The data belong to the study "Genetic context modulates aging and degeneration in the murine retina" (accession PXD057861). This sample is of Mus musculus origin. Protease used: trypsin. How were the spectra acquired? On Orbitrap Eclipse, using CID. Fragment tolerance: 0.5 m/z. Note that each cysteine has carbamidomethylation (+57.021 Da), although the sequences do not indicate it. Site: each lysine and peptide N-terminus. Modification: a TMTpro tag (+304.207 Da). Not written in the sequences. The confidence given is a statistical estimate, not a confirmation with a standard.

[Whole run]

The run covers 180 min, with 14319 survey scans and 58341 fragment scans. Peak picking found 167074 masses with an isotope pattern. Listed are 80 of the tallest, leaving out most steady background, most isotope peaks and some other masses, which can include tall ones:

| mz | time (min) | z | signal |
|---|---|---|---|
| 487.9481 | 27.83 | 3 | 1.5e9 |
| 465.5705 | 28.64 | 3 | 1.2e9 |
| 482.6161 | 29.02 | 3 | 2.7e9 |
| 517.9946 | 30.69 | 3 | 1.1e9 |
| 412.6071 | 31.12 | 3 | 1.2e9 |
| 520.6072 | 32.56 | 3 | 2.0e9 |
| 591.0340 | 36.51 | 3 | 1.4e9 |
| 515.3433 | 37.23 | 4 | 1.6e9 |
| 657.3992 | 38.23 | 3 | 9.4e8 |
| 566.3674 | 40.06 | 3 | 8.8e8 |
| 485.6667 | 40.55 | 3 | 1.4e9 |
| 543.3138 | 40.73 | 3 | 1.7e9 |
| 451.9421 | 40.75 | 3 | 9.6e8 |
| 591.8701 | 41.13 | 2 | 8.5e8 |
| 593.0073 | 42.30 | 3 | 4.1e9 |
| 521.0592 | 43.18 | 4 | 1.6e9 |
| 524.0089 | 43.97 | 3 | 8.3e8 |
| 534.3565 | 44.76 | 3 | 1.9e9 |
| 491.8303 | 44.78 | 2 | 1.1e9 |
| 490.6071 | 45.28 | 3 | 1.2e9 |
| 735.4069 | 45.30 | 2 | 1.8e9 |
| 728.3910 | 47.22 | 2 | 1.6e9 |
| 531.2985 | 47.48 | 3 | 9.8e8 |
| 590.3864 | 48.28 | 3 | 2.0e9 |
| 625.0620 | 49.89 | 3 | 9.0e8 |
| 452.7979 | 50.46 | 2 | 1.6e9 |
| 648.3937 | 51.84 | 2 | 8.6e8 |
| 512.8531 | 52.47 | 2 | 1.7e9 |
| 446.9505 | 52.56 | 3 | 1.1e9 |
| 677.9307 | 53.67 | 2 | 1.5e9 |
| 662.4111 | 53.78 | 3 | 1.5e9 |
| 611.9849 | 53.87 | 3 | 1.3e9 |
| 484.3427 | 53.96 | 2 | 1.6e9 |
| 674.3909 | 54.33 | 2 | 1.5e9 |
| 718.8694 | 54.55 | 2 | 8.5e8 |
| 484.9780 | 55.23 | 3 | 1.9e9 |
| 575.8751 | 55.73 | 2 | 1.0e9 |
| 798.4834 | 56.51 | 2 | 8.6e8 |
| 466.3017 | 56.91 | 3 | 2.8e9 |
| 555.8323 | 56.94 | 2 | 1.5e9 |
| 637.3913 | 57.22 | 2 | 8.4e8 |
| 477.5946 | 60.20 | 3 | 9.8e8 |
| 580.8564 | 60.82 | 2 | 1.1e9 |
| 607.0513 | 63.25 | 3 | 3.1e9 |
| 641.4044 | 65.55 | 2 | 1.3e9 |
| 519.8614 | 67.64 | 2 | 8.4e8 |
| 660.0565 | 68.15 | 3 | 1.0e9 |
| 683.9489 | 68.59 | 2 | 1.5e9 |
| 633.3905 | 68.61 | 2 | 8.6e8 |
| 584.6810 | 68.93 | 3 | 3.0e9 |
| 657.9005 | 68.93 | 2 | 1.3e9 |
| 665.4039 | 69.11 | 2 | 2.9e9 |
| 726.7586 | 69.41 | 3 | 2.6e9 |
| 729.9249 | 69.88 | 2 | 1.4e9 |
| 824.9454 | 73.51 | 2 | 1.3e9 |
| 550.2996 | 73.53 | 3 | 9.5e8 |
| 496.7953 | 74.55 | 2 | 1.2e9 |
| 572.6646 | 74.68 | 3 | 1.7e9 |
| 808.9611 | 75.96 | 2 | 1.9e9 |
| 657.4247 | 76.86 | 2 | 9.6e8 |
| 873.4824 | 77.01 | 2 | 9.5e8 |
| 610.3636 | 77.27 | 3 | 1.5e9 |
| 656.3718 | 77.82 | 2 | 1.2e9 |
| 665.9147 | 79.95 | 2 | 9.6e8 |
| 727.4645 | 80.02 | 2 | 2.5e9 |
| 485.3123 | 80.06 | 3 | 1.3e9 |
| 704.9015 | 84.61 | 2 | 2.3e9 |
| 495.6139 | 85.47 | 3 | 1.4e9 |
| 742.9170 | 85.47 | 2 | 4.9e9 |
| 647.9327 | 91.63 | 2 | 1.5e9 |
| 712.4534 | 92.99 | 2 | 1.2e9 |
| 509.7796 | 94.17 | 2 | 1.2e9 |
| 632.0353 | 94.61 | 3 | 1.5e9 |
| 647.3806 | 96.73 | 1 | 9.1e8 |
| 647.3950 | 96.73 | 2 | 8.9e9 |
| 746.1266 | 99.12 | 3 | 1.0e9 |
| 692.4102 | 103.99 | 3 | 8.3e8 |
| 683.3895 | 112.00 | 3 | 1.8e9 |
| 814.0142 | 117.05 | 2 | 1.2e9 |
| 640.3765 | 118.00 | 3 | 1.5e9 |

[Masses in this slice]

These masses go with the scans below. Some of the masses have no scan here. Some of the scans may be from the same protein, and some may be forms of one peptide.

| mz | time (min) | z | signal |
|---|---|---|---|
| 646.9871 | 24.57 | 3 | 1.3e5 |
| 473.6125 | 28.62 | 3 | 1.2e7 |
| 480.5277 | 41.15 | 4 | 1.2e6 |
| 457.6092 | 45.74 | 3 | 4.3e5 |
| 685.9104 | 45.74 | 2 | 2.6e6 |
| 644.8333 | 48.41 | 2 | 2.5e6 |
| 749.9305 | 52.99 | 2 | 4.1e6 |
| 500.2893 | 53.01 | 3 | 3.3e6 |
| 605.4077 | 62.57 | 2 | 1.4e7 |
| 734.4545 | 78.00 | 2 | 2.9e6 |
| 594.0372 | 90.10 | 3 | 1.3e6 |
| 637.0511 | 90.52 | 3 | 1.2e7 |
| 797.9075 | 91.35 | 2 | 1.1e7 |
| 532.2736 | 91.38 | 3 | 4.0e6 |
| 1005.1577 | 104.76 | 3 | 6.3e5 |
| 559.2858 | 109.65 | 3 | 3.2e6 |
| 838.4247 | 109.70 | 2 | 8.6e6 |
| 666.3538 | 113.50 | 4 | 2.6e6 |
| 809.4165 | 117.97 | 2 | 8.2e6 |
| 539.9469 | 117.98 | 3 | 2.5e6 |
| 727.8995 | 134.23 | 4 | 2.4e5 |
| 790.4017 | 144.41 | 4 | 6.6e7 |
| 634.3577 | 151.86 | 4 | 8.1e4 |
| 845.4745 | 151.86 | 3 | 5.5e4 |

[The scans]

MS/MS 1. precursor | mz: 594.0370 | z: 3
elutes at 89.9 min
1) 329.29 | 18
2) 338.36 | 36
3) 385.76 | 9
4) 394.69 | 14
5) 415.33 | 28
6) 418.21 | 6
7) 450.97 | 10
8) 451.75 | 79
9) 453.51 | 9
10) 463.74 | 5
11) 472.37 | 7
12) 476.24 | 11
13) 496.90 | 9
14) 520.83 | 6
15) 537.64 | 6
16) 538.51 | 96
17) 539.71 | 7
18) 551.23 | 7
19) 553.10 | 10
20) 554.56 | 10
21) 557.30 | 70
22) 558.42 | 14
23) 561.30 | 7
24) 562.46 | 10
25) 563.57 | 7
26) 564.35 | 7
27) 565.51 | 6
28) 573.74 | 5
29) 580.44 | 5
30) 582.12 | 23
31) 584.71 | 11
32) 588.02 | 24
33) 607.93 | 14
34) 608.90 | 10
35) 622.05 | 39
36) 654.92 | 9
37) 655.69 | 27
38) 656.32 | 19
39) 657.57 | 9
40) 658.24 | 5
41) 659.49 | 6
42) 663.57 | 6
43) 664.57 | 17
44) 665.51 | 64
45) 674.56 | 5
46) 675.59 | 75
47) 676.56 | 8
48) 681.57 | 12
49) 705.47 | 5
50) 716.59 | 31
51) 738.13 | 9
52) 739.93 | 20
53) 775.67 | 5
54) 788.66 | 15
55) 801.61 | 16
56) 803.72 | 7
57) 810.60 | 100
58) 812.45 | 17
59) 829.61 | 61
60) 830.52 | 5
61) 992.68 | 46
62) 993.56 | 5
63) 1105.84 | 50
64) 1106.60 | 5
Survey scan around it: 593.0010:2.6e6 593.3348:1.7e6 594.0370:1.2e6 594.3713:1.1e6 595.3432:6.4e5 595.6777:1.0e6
Assignment: LGIAGLYLHSK [99%]
Source protein: Isoform 4 of Microtubule-associated protein 4 (Map4, P27546-4) (or a close relative)
Peak annotations: y1 451.75; y2 538.51; y3 675.59; y3²⁺ 338.36; y4 788.66; y5²⁺ 476.24; b4 659.49; b5 716.59; b6 829.61; b6²⁺ 415.33; b7 992.68; b7²⁺ 496.90; b8 1105.84; b9²⁺ 622.05; b10²⁺ 665.51; y3-H2O 657.57; y3 13C 676.56; b6 13C 830.52; b7 13C 993.56

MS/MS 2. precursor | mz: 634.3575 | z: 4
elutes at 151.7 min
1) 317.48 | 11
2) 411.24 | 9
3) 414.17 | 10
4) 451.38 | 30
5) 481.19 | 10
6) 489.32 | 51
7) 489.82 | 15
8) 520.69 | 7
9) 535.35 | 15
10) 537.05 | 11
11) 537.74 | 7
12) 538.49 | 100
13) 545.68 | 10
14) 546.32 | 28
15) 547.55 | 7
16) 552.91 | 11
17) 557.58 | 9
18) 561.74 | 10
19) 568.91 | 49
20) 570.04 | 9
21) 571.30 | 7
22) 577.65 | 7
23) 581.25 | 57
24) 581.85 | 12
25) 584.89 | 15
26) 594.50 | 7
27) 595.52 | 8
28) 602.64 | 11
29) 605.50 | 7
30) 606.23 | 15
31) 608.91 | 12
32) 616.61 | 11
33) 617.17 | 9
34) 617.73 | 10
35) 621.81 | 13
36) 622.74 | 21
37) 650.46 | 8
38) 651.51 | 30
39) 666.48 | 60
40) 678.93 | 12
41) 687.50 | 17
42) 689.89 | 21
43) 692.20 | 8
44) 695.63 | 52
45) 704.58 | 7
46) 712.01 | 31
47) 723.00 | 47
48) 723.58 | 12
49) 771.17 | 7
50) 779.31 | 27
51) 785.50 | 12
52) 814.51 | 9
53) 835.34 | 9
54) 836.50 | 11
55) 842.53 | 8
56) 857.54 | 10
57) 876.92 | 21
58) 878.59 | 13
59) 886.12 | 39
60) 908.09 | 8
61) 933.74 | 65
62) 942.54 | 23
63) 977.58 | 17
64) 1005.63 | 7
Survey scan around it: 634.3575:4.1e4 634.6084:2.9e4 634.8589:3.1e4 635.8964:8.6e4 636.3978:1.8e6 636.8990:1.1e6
Assignment: AGATSEGVLANFFNSLLSK [99%]
Source protein: Cytoplasmic dynein 1 light intermediate chain 1 (Dync1li1, Q8R1Q8)
Peak annotations: y1 451.38; y2 538.49; y3 651.51; y9²⁺ 687.50; y10²⁺ 723.00; y13²⁺ 857.54; b4 605.50; b7 878.59; b8 977.58; b8²⁺ 489.32; b10²⁺ 581.25; b12²⁺ 712.01; b13²⁺ 785.50; b14²⁺ 842.53; b15²⁺ 886.12; b16²⁺ 942.54; b9-H2O²⁺ 537.05; b16-H2O²⁺ 933.74

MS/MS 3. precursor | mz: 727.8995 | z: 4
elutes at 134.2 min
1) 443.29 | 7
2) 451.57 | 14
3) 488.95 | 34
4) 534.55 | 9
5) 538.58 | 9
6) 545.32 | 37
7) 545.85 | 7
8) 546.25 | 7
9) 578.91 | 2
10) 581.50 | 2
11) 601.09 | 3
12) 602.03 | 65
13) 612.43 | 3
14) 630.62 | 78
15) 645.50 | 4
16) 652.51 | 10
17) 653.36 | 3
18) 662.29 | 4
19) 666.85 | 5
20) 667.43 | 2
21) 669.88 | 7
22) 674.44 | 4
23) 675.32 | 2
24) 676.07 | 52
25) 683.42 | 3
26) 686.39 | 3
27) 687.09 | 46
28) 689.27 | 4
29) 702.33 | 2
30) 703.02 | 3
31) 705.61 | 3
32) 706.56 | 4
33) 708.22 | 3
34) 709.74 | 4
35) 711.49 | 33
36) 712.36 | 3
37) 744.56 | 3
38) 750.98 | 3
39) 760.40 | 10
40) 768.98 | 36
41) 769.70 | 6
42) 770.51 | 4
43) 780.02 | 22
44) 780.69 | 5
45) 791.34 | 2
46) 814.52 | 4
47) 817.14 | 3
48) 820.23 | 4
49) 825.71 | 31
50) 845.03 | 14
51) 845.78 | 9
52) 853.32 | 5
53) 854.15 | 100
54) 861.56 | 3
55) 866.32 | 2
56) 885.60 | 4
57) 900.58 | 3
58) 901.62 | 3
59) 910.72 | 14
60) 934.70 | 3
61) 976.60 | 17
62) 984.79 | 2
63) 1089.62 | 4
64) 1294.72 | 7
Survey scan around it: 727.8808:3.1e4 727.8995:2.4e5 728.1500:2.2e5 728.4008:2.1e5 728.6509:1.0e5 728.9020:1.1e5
Assignment: SAAPVMDLLGLDAPVACSIANSK [99%]
Source protein: Stromal membrane-associated protein 2 (Smap2, Q7TN29)
Peak annotations: y1 451.57; y2 538.58; y3 652.51; y10²⁺ 676.07; y11²⁺ 711.49; y12²⁺ 768.98; y13²⁺ 825.71; y14²⁺ 854.15; y15²⁺ 910.72; b3 534.55; b6 861.56; b7 976.60; b7²⁺ 488.95; b9²⁺ 602.03; b10²⁺ 630.62; b11²⁺ 687.09; b13²⁺ 780.02; y4-H2O 705.61; y4-NH3 706.56; y14-H2O²⁺ 845.03; y12-H2O²⁺ or y12-NH3²⁺ 760.40; y3 13C 653.36

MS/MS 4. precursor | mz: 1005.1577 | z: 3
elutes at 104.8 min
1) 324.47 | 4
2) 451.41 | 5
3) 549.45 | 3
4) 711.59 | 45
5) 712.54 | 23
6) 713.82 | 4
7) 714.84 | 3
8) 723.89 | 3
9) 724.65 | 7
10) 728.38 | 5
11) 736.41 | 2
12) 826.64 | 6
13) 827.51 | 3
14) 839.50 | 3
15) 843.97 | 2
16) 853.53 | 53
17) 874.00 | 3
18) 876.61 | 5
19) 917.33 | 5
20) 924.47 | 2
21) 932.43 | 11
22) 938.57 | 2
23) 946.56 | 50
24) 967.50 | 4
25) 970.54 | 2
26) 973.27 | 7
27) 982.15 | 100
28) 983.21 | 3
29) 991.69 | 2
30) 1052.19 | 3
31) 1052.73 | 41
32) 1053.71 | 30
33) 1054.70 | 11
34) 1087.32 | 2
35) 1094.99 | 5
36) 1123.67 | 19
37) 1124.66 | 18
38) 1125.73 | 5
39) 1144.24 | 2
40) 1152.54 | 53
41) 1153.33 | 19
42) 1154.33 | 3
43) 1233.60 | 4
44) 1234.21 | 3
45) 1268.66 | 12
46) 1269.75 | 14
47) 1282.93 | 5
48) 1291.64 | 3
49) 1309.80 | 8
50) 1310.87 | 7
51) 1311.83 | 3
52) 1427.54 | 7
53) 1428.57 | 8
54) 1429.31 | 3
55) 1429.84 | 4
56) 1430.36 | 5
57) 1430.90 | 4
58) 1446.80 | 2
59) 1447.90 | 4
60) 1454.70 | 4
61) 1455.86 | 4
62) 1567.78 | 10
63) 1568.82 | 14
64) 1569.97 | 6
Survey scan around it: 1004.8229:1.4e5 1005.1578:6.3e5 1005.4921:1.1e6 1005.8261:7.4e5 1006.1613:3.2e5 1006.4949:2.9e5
Assignment: EN[Deamidated]NNVNYDWIHWAPEDPYK [35%]; else ENN[Deamidated]NVNYDWIHWAPEDPYK [30%]; else ENNN[Deamidated]VNYDWIHWAPEDPYK [25%]
Localization is not certain.
Source protein: 1,4-alpha-glucan-branching enzyme (Gbe1, Q9D6Y9)
Peak annotations (best match): y1 451.41; y3 711.59; y4 826.64; y6 1052.73; y7 1123.67; y8 1309.80; y9 1446.80; y9²⁺ 723.89; b2 549.45; b5 876.61; b8 1268.66; b9 1454.70; b10 1567.78; y9-NH3 1429.84; y3 13C 712.54; y4 13C 827.51; y6 13C 1053.71; y8 13C 1310.87; b9 13C 1455.86

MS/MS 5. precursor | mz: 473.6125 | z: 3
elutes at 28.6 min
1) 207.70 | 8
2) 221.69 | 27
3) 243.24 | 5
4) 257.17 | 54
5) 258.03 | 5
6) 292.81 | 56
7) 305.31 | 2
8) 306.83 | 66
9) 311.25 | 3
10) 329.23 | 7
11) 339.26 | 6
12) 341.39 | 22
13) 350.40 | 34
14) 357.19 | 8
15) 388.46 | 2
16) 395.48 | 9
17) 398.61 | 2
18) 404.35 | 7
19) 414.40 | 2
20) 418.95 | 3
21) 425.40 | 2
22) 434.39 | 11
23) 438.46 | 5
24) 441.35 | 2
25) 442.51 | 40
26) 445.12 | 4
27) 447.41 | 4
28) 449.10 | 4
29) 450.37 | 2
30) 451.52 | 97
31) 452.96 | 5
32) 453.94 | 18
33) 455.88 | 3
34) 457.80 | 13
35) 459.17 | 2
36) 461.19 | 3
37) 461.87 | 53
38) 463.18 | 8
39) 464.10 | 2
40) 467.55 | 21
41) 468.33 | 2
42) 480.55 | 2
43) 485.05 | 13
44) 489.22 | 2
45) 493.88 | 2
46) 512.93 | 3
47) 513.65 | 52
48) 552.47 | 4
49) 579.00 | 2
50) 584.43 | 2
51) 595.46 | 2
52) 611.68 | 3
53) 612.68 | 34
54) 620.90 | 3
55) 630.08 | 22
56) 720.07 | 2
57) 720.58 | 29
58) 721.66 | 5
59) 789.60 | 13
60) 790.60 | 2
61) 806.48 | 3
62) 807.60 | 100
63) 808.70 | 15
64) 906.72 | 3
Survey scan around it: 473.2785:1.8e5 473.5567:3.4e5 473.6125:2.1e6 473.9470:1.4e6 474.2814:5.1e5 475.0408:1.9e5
Assignment: HAVSE[Dehydrated]GTK [60%]; else HAVS[Dehydrated]EGTK [25%]
Localization is not certain.
Source protein: Histone H2B type 1-C/E/G (H2bc4, Q6ZWY9) (or a close relative)
Peak annotations (best match): y1 451.52; y2 552.47; y4 720.58; y5 807.60; y5²⁺ 404.35; y6 906.72; y6²⁺ 453.94; b1 442.51; b1²⁺ 221.69; b2 513.65; b3 612.68; b3²⁺ 306.83; b4²⁺ 350.40; b6²⁺ 434.39; b7²⁺ 485.05; y5-H2O 789.60; y5-H2O²⁺ 395.48; b4-H2O²⁺ 341.39; a1 414.40; y4 13C 721.66; y5 13C 808.70

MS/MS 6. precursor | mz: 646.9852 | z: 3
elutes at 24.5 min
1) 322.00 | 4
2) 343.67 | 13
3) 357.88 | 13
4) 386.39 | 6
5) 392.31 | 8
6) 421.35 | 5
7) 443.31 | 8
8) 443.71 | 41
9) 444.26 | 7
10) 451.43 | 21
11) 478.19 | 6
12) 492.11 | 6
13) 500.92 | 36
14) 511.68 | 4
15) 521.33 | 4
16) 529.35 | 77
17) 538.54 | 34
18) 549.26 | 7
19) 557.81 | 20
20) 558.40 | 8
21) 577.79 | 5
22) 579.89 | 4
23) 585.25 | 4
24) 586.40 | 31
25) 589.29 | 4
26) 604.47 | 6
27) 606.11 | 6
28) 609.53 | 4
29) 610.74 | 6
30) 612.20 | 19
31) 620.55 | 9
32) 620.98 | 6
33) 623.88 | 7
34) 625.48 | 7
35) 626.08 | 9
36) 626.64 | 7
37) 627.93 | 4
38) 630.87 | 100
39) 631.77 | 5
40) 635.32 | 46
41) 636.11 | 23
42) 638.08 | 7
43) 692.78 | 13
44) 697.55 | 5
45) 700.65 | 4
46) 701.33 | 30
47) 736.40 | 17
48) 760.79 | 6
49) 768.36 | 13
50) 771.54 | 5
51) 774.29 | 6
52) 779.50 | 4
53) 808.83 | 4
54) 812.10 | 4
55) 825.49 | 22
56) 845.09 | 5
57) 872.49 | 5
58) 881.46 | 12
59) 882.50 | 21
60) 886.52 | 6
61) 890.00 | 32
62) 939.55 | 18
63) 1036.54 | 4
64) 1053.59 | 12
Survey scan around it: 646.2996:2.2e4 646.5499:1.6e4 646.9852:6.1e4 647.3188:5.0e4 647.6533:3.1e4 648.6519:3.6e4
Assignment: SHGGAGDNGGGDDSK [99%]
Source protein: SPARC-like protein 1 (Sparcl1, P70663)
Peak annotations: y1 451.43; y2 538.54; y4 768.36; y5 825.49; y6 882.50; y7 939.55; y8 1053.59; b1 392.31; b5²⁺ 357.88; b6 771.54; b7 886.52; b7²⁺ 443.71; b8²⁺ 500.92; b10²⁺ 557.81; b13²⁺ 701.33; y8-NH3 1036.54; b4-H2O 625.48; a3 558.40; b2 or b9²⁺ 529.35; b3 or b11²⁺ 586.40

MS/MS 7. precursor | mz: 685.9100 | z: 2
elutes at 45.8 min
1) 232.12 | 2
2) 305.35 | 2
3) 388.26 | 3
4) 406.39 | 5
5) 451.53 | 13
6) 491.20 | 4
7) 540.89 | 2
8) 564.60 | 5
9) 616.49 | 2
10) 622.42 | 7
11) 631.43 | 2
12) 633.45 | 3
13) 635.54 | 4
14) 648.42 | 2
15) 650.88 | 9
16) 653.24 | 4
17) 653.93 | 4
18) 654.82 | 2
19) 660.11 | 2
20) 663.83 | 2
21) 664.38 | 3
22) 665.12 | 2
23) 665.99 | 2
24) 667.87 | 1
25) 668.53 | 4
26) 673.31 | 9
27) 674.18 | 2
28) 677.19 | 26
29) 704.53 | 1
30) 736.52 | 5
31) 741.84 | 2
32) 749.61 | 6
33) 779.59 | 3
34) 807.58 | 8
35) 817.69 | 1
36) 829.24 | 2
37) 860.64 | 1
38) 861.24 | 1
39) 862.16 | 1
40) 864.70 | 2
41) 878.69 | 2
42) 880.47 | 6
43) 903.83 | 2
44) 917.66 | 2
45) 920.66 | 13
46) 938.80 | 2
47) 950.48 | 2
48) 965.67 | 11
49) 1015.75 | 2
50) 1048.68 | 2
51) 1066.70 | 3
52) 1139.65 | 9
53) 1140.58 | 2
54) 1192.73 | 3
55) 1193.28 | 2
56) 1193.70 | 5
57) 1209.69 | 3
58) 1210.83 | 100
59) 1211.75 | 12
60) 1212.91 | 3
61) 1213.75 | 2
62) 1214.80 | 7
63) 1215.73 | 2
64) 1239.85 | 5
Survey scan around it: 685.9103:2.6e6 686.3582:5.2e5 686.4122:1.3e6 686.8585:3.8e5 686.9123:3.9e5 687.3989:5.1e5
Assignment: TSENALK [99%]
Source protein: Heat shock 70 kDa protein 4L (Hspa4l, P48722)
Peak annotations: y1 451.53; y2 564.60; y3 635.54; y4 749.61; y5 878.69; y6 965.67; b1 406.39; b3 622.42; b4 736.52; b5 807.58; b6 920.66; a5 779.59; precursor-H2O²⁺ 677.19

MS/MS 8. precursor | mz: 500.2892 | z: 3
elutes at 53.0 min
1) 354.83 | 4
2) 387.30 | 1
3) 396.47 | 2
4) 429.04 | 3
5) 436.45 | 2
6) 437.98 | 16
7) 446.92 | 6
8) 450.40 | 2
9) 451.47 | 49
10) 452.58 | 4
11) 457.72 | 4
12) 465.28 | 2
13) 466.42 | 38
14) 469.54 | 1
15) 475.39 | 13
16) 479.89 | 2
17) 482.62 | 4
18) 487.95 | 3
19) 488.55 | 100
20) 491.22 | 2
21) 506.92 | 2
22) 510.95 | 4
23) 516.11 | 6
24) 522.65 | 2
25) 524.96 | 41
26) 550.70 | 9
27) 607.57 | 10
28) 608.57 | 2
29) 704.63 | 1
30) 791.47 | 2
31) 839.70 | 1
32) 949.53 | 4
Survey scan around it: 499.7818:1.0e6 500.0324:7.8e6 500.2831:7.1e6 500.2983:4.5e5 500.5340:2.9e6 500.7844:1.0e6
Assignment: MPNGSTGVK [99%]
Source protein: Heat shock 70 kDa protein 4L (Hspa4l, P48722)
Peak annotations: y1 451.47; y2 550.70; y3 607.57; y4²⁺ 354.83; b1 436.45; b5 791.47; b6²⁺ 446.92; b7 949.53; b8²⁺ 524.96; b6-H2O²⁺ 437.98; b7-H2O²⁺ 466.42; b8-H2O²⁺ 516.11; y1 13C 452.58; y3 13C 608.57

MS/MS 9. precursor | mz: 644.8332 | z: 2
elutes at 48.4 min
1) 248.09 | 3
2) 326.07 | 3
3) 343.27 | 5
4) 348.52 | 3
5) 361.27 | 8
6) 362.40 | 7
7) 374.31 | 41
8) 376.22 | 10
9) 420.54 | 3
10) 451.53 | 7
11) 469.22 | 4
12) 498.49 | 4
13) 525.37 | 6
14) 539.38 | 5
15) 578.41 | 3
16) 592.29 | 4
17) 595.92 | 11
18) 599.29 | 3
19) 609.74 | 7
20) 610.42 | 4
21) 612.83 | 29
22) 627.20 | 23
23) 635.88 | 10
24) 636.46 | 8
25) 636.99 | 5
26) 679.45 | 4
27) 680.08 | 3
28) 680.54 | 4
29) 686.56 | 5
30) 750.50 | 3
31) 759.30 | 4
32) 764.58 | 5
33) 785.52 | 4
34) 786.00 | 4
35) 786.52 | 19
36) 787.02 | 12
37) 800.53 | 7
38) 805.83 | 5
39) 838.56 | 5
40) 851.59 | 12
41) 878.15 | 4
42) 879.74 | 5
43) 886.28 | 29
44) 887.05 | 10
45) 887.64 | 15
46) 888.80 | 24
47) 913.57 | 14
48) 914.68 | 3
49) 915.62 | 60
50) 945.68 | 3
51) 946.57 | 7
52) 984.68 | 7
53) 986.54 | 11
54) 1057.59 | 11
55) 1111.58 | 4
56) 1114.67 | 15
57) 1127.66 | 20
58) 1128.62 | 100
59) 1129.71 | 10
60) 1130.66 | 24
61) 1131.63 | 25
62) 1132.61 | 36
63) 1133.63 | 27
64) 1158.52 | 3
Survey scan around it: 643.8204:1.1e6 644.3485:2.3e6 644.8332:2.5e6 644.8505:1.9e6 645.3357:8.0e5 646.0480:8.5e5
Assignment: AYFNDAQR [99%]
Source protein: Endoplasmic reticulum chaperone BiP (Hspa5, P20029)
Peak annotations: y3 374.31; y6 750.50; y7 913.57; b1 376.22; b2 539.38; b3 686.56; b4 800.53; b5 915.62; b6 986.54; b7 1114.67; a5 887.64; precursor-H2O²⁺ 635.88; y7 13C 914.68

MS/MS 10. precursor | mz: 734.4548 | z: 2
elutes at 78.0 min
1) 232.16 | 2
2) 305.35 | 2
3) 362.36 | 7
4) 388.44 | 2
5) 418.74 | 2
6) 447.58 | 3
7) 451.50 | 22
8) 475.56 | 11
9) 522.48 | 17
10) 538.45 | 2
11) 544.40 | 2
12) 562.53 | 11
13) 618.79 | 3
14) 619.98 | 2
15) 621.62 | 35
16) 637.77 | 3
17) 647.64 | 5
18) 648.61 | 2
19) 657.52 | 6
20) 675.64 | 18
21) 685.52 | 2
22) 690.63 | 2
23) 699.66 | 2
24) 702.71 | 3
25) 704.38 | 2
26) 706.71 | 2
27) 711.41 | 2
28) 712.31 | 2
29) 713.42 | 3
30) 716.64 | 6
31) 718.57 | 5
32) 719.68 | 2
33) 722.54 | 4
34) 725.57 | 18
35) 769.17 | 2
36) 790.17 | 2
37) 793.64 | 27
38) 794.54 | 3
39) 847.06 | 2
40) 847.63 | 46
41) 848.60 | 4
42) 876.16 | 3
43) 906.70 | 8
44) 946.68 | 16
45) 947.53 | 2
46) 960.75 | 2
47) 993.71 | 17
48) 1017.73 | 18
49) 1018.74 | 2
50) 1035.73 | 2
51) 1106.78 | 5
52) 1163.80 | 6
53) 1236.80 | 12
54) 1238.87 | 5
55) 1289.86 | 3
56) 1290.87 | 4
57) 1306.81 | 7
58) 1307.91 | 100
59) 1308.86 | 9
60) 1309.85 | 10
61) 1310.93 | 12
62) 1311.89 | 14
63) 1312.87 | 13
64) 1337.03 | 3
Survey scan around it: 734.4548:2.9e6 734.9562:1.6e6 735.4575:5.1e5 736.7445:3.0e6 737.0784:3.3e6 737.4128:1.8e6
Assignment: GLSIGDVAK [65%]; else GISIGDVAK [30%]
I/L variants: identical fragment masses.
Source protein: High mobility group protein B1 (Hmgb1, P63158) (or a close relative)
Peak annotations (best match): y1 451.50; y2 522.48; y3 621.62; y5 793.64; y6 906.70; y7 993.71; y8 1106.78; b1 362.36; b2 475.56; b3 562.53; b4 675.64; b6 847.63; b7 946.68; b8 1017.73; y4-H2O 718.57; b3-H2O 544.40; b4-H2O 657.52; a2 447.58; a4 647.64; precursor-H2O²⁺ 725.57; y4-H2O 13C 719.68; y5 13C 794.54; b6 13C 848.60; b7 13C 947.53; b8 13C 1018.74

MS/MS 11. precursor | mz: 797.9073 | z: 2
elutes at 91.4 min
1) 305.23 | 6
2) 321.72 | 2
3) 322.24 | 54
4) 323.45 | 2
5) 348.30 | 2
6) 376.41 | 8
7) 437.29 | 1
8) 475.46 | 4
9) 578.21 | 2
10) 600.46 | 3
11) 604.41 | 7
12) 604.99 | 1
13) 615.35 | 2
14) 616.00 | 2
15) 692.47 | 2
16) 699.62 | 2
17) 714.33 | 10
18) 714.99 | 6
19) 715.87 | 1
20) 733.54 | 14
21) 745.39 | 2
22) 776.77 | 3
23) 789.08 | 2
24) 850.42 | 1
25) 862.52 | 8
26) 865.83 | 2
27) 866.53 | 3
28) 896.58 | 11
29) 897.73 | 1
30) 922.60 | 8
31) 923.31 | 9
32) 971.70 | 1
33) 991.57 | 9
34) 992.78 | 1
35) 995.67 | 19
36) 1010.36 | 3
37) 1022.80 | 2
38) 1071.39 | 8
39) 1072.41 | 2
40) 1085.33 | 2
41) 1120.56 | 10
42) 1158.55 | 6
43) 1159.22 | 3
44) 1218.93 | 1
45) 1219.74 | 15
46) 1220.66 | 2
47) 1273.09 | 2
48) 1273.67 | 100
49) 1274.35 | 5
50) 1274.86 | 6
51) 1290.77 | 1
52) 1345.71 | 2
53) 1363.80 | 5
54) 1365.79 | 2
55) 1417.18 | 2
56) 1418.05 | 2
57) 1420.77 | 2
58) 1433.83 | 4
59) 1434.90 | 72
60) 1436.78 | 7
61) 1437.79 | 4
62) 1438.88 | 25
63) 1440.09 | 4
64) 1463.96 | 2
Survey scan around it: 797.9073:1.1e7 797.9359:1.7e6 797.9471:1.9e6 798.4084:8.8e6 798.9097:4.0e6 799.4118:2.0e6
Assignment: AVEEYVYDFR [99%]
Source protein: Heat shock 70 kDa protein 4L (Hspa4l, P48722)
Peak annotations: y2 322.24; y3 437.29; y4 600.46; y6 862.52; y7 991.57; y8 1120.56; y9 1219.74; b1 376.41; b2 475.46; b3 604.41; b4 733.54; b5 896.58; b6 995.67; b8 1273.67; b9 1420.77; y2-NH3 305.23; precursor-H2O²⁺ 789.08; b5 13C 897.73; y9 13C 1220.66

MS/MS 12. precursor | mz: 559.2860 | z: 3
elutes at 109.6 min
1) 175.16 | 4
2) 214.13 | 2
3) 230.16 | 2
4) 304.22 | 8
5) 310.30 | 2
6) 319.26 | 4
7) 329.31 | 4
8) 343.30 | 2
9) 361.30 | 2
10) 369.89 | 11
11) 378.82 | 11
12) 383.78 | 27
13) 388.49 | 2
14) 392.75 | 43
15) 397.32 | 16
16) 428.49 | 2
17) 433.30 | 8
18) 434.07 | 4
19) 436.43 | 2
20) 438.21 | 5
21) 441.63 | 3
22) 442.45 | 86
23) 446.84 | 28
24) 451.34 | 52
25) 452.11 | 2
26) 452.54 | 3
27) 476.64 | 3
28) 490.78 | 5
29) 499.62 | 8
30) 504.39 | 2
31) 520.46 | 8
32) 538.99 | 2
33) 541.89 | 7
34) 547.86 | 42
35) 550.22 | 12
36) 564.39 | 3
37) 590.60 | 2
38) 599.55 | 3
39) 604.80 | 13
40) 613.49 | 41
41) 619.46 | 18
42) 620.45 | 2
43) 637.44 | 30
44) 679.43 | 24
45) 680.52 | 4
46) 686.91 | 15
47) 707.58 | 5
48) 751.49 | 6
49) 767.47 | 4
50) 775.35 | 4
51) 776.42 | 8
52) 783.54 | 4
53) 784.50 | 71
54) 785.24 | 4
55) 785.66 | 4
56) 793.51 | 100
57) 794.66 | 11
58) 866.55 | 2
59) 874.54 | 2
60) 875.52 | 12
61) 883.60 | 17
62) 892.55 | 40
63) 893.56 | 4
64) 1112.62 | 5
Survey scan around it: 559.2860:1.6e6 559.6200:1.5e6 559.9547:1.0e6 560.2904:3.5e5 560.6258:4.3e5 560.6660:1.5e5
Assignment: MNSFVNDIFER [99%]
Source protein: Histone H2B type 1-C/E/G (H2bc4, Q6ZWY9) (or a close relative)
Peak annotations: y1 175.16; y2 304.22; y3 451.34; y4 564.39; y5 679.43; y6 793.51; y6²⁺ 397.32; y7 892.55; y7²⁺ 446.84; y8²⁺ 520.46; b1 436.43; b3 637.44; b4 784.50; b4²⁺ 392.75; b5 883.60; b5²⁺ 442.45; b6²⁺ 499.62; b7 1112.62; b8²⁺ 613.49; b9²⁺ 686.91; b10²⁺ 751.49; y6-NH3 776.42; y7-H2O 874.54; y7-NH3 875.52; b3-H2O 619.46; b4-NH3 767.47; b5-NH3 866.55; b7-H2O²⁺ 547.86; y5 13C 680.52; y6 13C 794.66; y7 13C 893.56

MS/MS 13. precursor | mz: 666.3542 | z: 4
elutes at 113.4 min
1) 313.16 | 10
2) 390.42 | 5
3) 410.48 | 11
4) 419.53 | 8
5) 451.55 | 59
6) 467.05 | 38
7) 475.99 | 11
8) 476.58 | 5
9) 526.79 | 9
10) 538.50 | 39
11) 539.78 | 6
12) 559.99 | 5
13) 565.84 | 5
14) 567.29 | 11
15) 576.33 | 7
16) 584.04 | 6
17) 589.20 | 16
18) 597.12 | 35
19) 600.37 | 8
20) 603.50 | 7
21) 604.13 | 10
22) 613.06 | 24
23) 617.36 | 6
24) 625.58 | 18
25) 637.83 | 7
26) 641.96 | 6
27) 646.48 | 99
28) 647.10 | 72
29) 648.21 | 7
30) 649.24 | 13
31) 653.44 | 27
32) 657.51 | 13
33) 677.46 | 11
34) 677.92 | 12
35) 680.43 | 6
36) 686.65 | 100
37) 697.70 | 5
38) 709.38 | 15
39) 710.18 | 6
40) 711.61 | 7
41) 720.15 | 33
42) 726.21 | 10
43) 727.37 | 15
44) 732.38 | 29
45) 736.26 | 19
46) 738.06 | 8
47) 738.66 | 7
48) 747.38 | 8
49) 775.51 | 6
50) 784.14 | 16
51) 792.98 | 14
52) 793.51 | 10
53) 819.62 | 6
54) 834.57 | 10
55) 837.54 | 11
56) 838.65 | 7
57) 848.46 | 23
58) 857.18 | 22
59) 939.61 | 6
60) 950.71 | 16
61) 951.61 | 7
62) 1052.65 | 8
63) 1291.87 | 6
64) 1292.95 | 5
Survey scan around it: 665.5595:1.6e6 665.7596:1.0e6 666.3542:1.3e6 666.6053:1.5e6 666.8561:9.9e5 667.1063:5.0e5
Assignment: IGNFTIQNVFPQSDGDSSK [99%]
Source protein: Heat shock 70 kDa protein 4L (Hspa4l, P48722)
Peak annotations: y1 451.55; y2 538.50; y3 625.58; y9²⁺ 613.06; y10²⁺ 686.65; y11²⁺ 736.26; y12²⁺ 792.98; y13²⁺ 857.18; b5 837.54; b5²⁺ 419.53; b6 950.71; b6²⁺ 475.99; b8²⁺ 597.12; b9 1291.87; b9²⁺ 646.48; b10²⁺ 720.15; y9-H2O²⁺ 604.13; y10-H2O²⁺ 677.46; y12-H2O²⁺ 784.14; b5-H2O 819.62; a1 390.42; b5 13C 838.65; b6 13C 951.61; b9 13C 1292.95

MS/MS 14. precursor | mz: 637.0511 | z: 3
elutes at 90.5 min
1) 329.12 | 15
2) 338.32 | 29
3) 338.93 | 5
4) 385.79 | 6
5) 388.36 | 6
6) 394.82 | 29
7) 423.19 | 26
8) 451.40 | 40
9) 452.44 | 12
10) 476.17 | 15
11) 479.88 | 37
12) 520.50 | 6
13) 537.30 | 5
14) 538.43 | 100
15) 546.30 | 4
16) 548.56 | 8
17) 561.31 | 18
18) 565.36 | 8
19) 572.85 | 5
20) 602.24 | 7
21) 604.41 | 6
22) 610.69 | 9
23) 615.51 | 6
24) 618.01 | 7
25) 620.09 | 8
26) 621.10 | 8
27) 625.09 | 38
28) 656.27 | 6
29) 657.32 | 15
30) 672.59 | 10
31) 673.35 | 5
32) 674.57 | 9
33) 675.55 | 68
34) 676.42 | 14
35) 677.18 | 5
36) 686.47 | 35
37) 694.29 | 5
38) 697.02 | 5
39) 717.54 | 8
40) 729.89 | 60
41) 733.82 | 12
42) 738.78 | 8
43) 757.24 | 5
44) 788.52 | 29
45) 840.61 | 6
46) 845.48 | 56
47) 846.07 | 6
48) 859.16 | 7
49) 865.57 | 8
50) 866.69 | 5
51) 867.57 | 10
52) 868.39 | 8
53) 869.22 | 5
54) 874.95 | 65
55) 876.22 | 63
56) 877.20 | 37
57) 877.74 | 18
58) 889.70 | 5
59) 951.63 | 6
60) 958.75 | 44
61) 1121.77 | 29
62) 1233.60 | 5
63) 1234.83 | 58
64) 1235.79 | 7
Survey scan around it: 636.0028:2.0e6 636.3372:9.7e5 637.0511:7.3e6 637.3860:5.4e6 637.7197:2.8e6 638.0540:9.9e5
Compared with scan 1, the neutral mass is about 129.04 Da heavier. Recurring here: that scan's y1, y2, y3 and y3²⁺. Moved by the same mass, divided by the ion's charge: scan 1's b5 to 845.48 (b6 here), b6 to 958.75 (b7 here), b6²⁺ to 479.88 (b7²⁺ here), b8 to 1234.83 (b9 here), b9²⁺ to 686.47 (b10²⁺ here).
Assignment: ELGIAGLYLHSK [99%]
Source protein: Isoform 4 of Microtubule-associated protein 4 (Map4, P27546-4) (or a close relative)
Peak annotations: y1 451.40; y2 538.43; y3 675.55; y3²⁺ 338.32; y5 951.63; y11²⁺ 738.78; b3 604.41; b4 717.54; b6 845.48; b6²⁺ 423.19; b7 958.75; b7²⁺ 479.88; b9 1234.83; b9²⁺ 618.01; b10²⁺ 686.47; b11²⁺ 729.89; y2-H2O 520.50; y4²⁺ or b5²⁺ 394.82; y7²⁺ or b8²⁺ 561.31; b5 or y4 788.52; y7 or b8 1121.77; y1 13C 452.44; y3 13C 676.42; b9 13C 1235.79

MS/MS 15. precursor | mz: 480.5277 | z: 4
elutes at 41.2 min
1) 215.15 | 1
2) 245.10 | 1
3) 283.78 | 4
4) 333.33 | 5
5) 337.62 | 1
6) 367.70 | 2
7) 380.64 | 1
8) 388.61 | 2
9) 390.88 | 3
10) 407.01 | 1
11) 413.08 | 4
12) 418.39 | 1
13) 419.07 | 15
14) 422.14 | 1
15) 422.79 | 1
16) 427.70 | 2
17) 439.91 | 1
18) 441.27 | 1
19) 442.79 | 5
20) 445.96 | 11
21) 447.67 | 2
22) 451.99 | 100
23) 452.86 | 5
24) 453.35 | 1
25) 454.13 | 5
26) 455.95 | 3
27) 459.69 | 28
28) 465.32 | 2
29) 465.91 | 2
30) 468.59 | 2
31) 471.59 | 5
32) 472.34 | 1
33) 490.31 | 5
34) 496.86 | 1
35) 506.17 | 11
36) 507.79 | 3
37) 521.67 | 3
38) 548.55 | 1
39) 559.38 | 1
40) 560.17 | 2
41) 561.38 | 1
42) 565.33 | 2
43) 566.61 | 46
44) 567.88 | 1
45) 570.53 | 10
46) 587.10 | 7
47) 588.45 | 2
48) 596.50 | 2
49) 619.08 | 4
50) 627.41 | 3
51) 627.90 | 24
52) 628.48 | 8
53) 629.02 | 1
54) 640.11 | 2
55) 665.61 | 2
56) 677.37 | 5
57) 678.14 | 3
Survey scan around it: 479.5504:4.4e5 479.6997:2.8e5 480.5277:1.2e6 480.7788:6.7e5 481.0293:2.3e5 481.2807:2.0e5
Assignment: SEGKEDVDK [95%]
Source protein: Heat shock 70 kDa protein 4L (Hspa4l, P48722)
Peak annotations: y2 566.61; y4²⁺ 390.88; b4²⁺ 506.17; b5²⁺ 570.53; b6²⁺ 627.90; b7²⁺ 677.37

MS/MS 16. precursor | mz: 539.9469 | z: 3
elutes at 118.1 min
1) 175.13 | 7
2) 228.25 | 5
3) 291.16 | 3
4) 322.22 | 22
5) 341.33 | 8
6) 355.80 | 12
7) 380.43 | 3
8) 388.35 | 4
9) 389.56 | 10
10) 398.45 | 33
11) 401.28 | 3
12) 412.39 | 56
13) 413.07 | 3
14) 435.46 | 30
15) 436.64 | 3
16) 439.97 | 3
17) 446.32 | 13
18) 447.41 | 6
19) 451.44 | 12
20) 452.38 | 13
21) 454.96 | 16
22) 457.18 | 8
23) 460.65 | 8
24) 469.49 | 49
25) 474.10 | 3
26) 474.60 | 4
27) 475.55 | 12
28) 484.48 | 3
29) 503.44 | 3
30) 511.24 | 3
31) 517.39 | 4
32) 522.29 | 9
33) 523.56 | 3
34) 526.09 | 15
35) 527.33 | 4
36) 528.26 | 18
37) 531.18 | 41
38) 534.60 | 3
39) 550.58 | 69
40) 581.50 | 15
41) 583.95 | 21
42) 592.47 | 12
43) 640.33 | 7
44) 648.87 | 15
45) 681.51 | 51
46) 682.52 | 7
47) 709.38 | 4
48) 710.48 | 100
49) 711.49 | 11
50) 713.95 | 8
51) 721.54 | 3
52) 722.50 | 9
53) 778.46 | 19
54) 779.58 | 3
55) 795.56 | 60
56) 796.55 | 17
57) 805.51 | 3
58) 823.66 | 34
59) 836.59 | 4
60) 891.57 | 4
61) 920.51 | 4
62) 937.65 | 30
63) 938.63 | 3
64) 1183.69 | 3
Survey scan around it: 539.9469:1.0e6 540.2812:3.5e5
Assignment: FEELNMDLFR [99%]
Source protein: Endoplasmic reticulum chaperone BiP (Hspa5, P20029)
Peak annotations: y1 175.13; y2 322.22; y3 435.46; y4 550.58; y5 681.51; y5²⁺ 341.33; y6 795.56; y6²⁺ 398.45; y7²⁺ 454.96; y9²⁺ 583.95; b1 452.38; b2 581.50; b3 710.48; b3²⁺ 355.80; b4 823.66; b4²⁺ 412.39; b5 937.65; b5²⁺ 469.49; b7 1183.69; b7²⁺ 592.47; b8²⁺ 648.87; b9²⁺ 722.50; y6-H2O²⁺ 389.56; y7-NH3 891.57; b4-H2O 805.51; b5-H2O²⁺ 460.65; b6-H2O²⁺ 526.09; y3 13C 436.64; b3 13C 711.49; y6 13C 796.55; b5 13C 938.63

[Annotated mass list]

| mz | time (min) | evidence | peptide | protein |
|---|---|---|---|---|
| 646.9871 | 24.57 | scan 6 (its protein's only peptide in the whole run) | SHGGAGDNGGGDDSK | Sparcl1 (rests on one peptide) |
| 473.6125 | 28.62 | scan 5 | HAVSE[Dehydrated]GTK (site uncertain) | H2bc4 (or a close relative) |
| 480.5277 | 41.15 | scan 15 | SEGKEDVDK | Hspa4l |
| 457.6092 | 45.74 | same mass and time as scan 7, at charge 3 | TSENALK | Hspa4l |
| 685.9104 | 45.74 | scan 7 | TSENALK | Hspa4l |
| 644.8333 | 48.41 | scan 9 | AYFNDAQR | Hspa5 |
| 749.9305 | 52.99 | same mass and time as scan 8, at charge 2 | MPNGSTGVK | Hspa4l |
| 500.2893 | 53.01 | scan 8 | MPNGSTGVK | Hspa4l |
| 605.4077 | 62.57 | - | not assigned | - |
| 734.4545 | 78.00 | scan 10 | GLSIGDVAK (I or L uncertain) | Hmgb1 (or a close relative) |
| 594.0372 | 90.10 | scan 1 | LGIAGLYLHSK | Map4 (or a close relative) |
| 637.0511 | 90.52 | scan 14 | ELGIAGLYLHSK | Map4 (or a close relative) |
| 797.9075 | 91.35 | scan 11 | AVEEYVYDFR | Hspa4l |
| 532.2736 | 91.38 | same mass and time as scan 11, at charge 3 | AVEEYVYDFR | Hspa4l |
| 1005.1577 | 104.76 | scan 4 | EN[Deamidated]NNVNYDWIHWAPEDPYK (site uncertain) | Gbe1 |
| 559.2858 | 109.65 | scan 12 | MNSFVNDIFER | H2bc4 (or a close relative) |
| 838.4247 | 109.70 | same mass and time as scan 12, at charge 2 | MNSFVNDIFER | H2bc4 (or a close relative) |
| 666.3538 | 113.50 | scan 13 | IGNFTIQNVFPQSDGDSSK | Hspa4l |
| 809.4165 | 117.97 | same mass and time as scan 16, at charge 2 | FEELNMDLFR | Hspa5 |
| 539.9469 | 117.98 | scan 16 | FEELNMDLFR | Hspa5 |
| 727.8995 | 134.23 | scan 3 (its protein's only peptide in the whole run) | SAAPVMDLLGLDAPVACSIANSK | Smap2 (rests on one peptide) |
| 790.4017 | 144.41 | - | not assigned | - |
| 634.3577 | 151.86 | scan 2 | AGATSEGVLANFFNSLLSK | Dync1li1 |
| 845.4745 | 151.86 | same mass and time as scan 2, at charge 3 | AGATSEGVLANFFNSLLSK | Dync1li1 |

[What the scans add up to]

- Scans 1 and 14: 2 peptides of Isoform 4 of Microtubule-associated protein 4 (Map4, P27546-4). These scans cover residues 409-420 of its 902 residues. Each could also come from a close relative.
- Scans 5 and 12: 2 peptides of Histone H2B type 1-C/E/G (H2bc4, Q6ZWY9). These scans cover residues 63-73 and 110-117 of its 126 residues. Each could also come from a close relative.
- Scans 7, 8, 11, 13 and 15: 5 peptides of Heat shock 70 kDa protein 4L (Hspa4l, P48722). These scans cover residues 94-102, 128-134, 459-477, 519-527 and 623-632 of its 838 residues.
- Scans 9 and 16: 2 peptides of Endoplasmic reticulum chaperone BiP (Hspa5, P20029). These scans cover residues 175-182 and 328-337 of its 655 residues.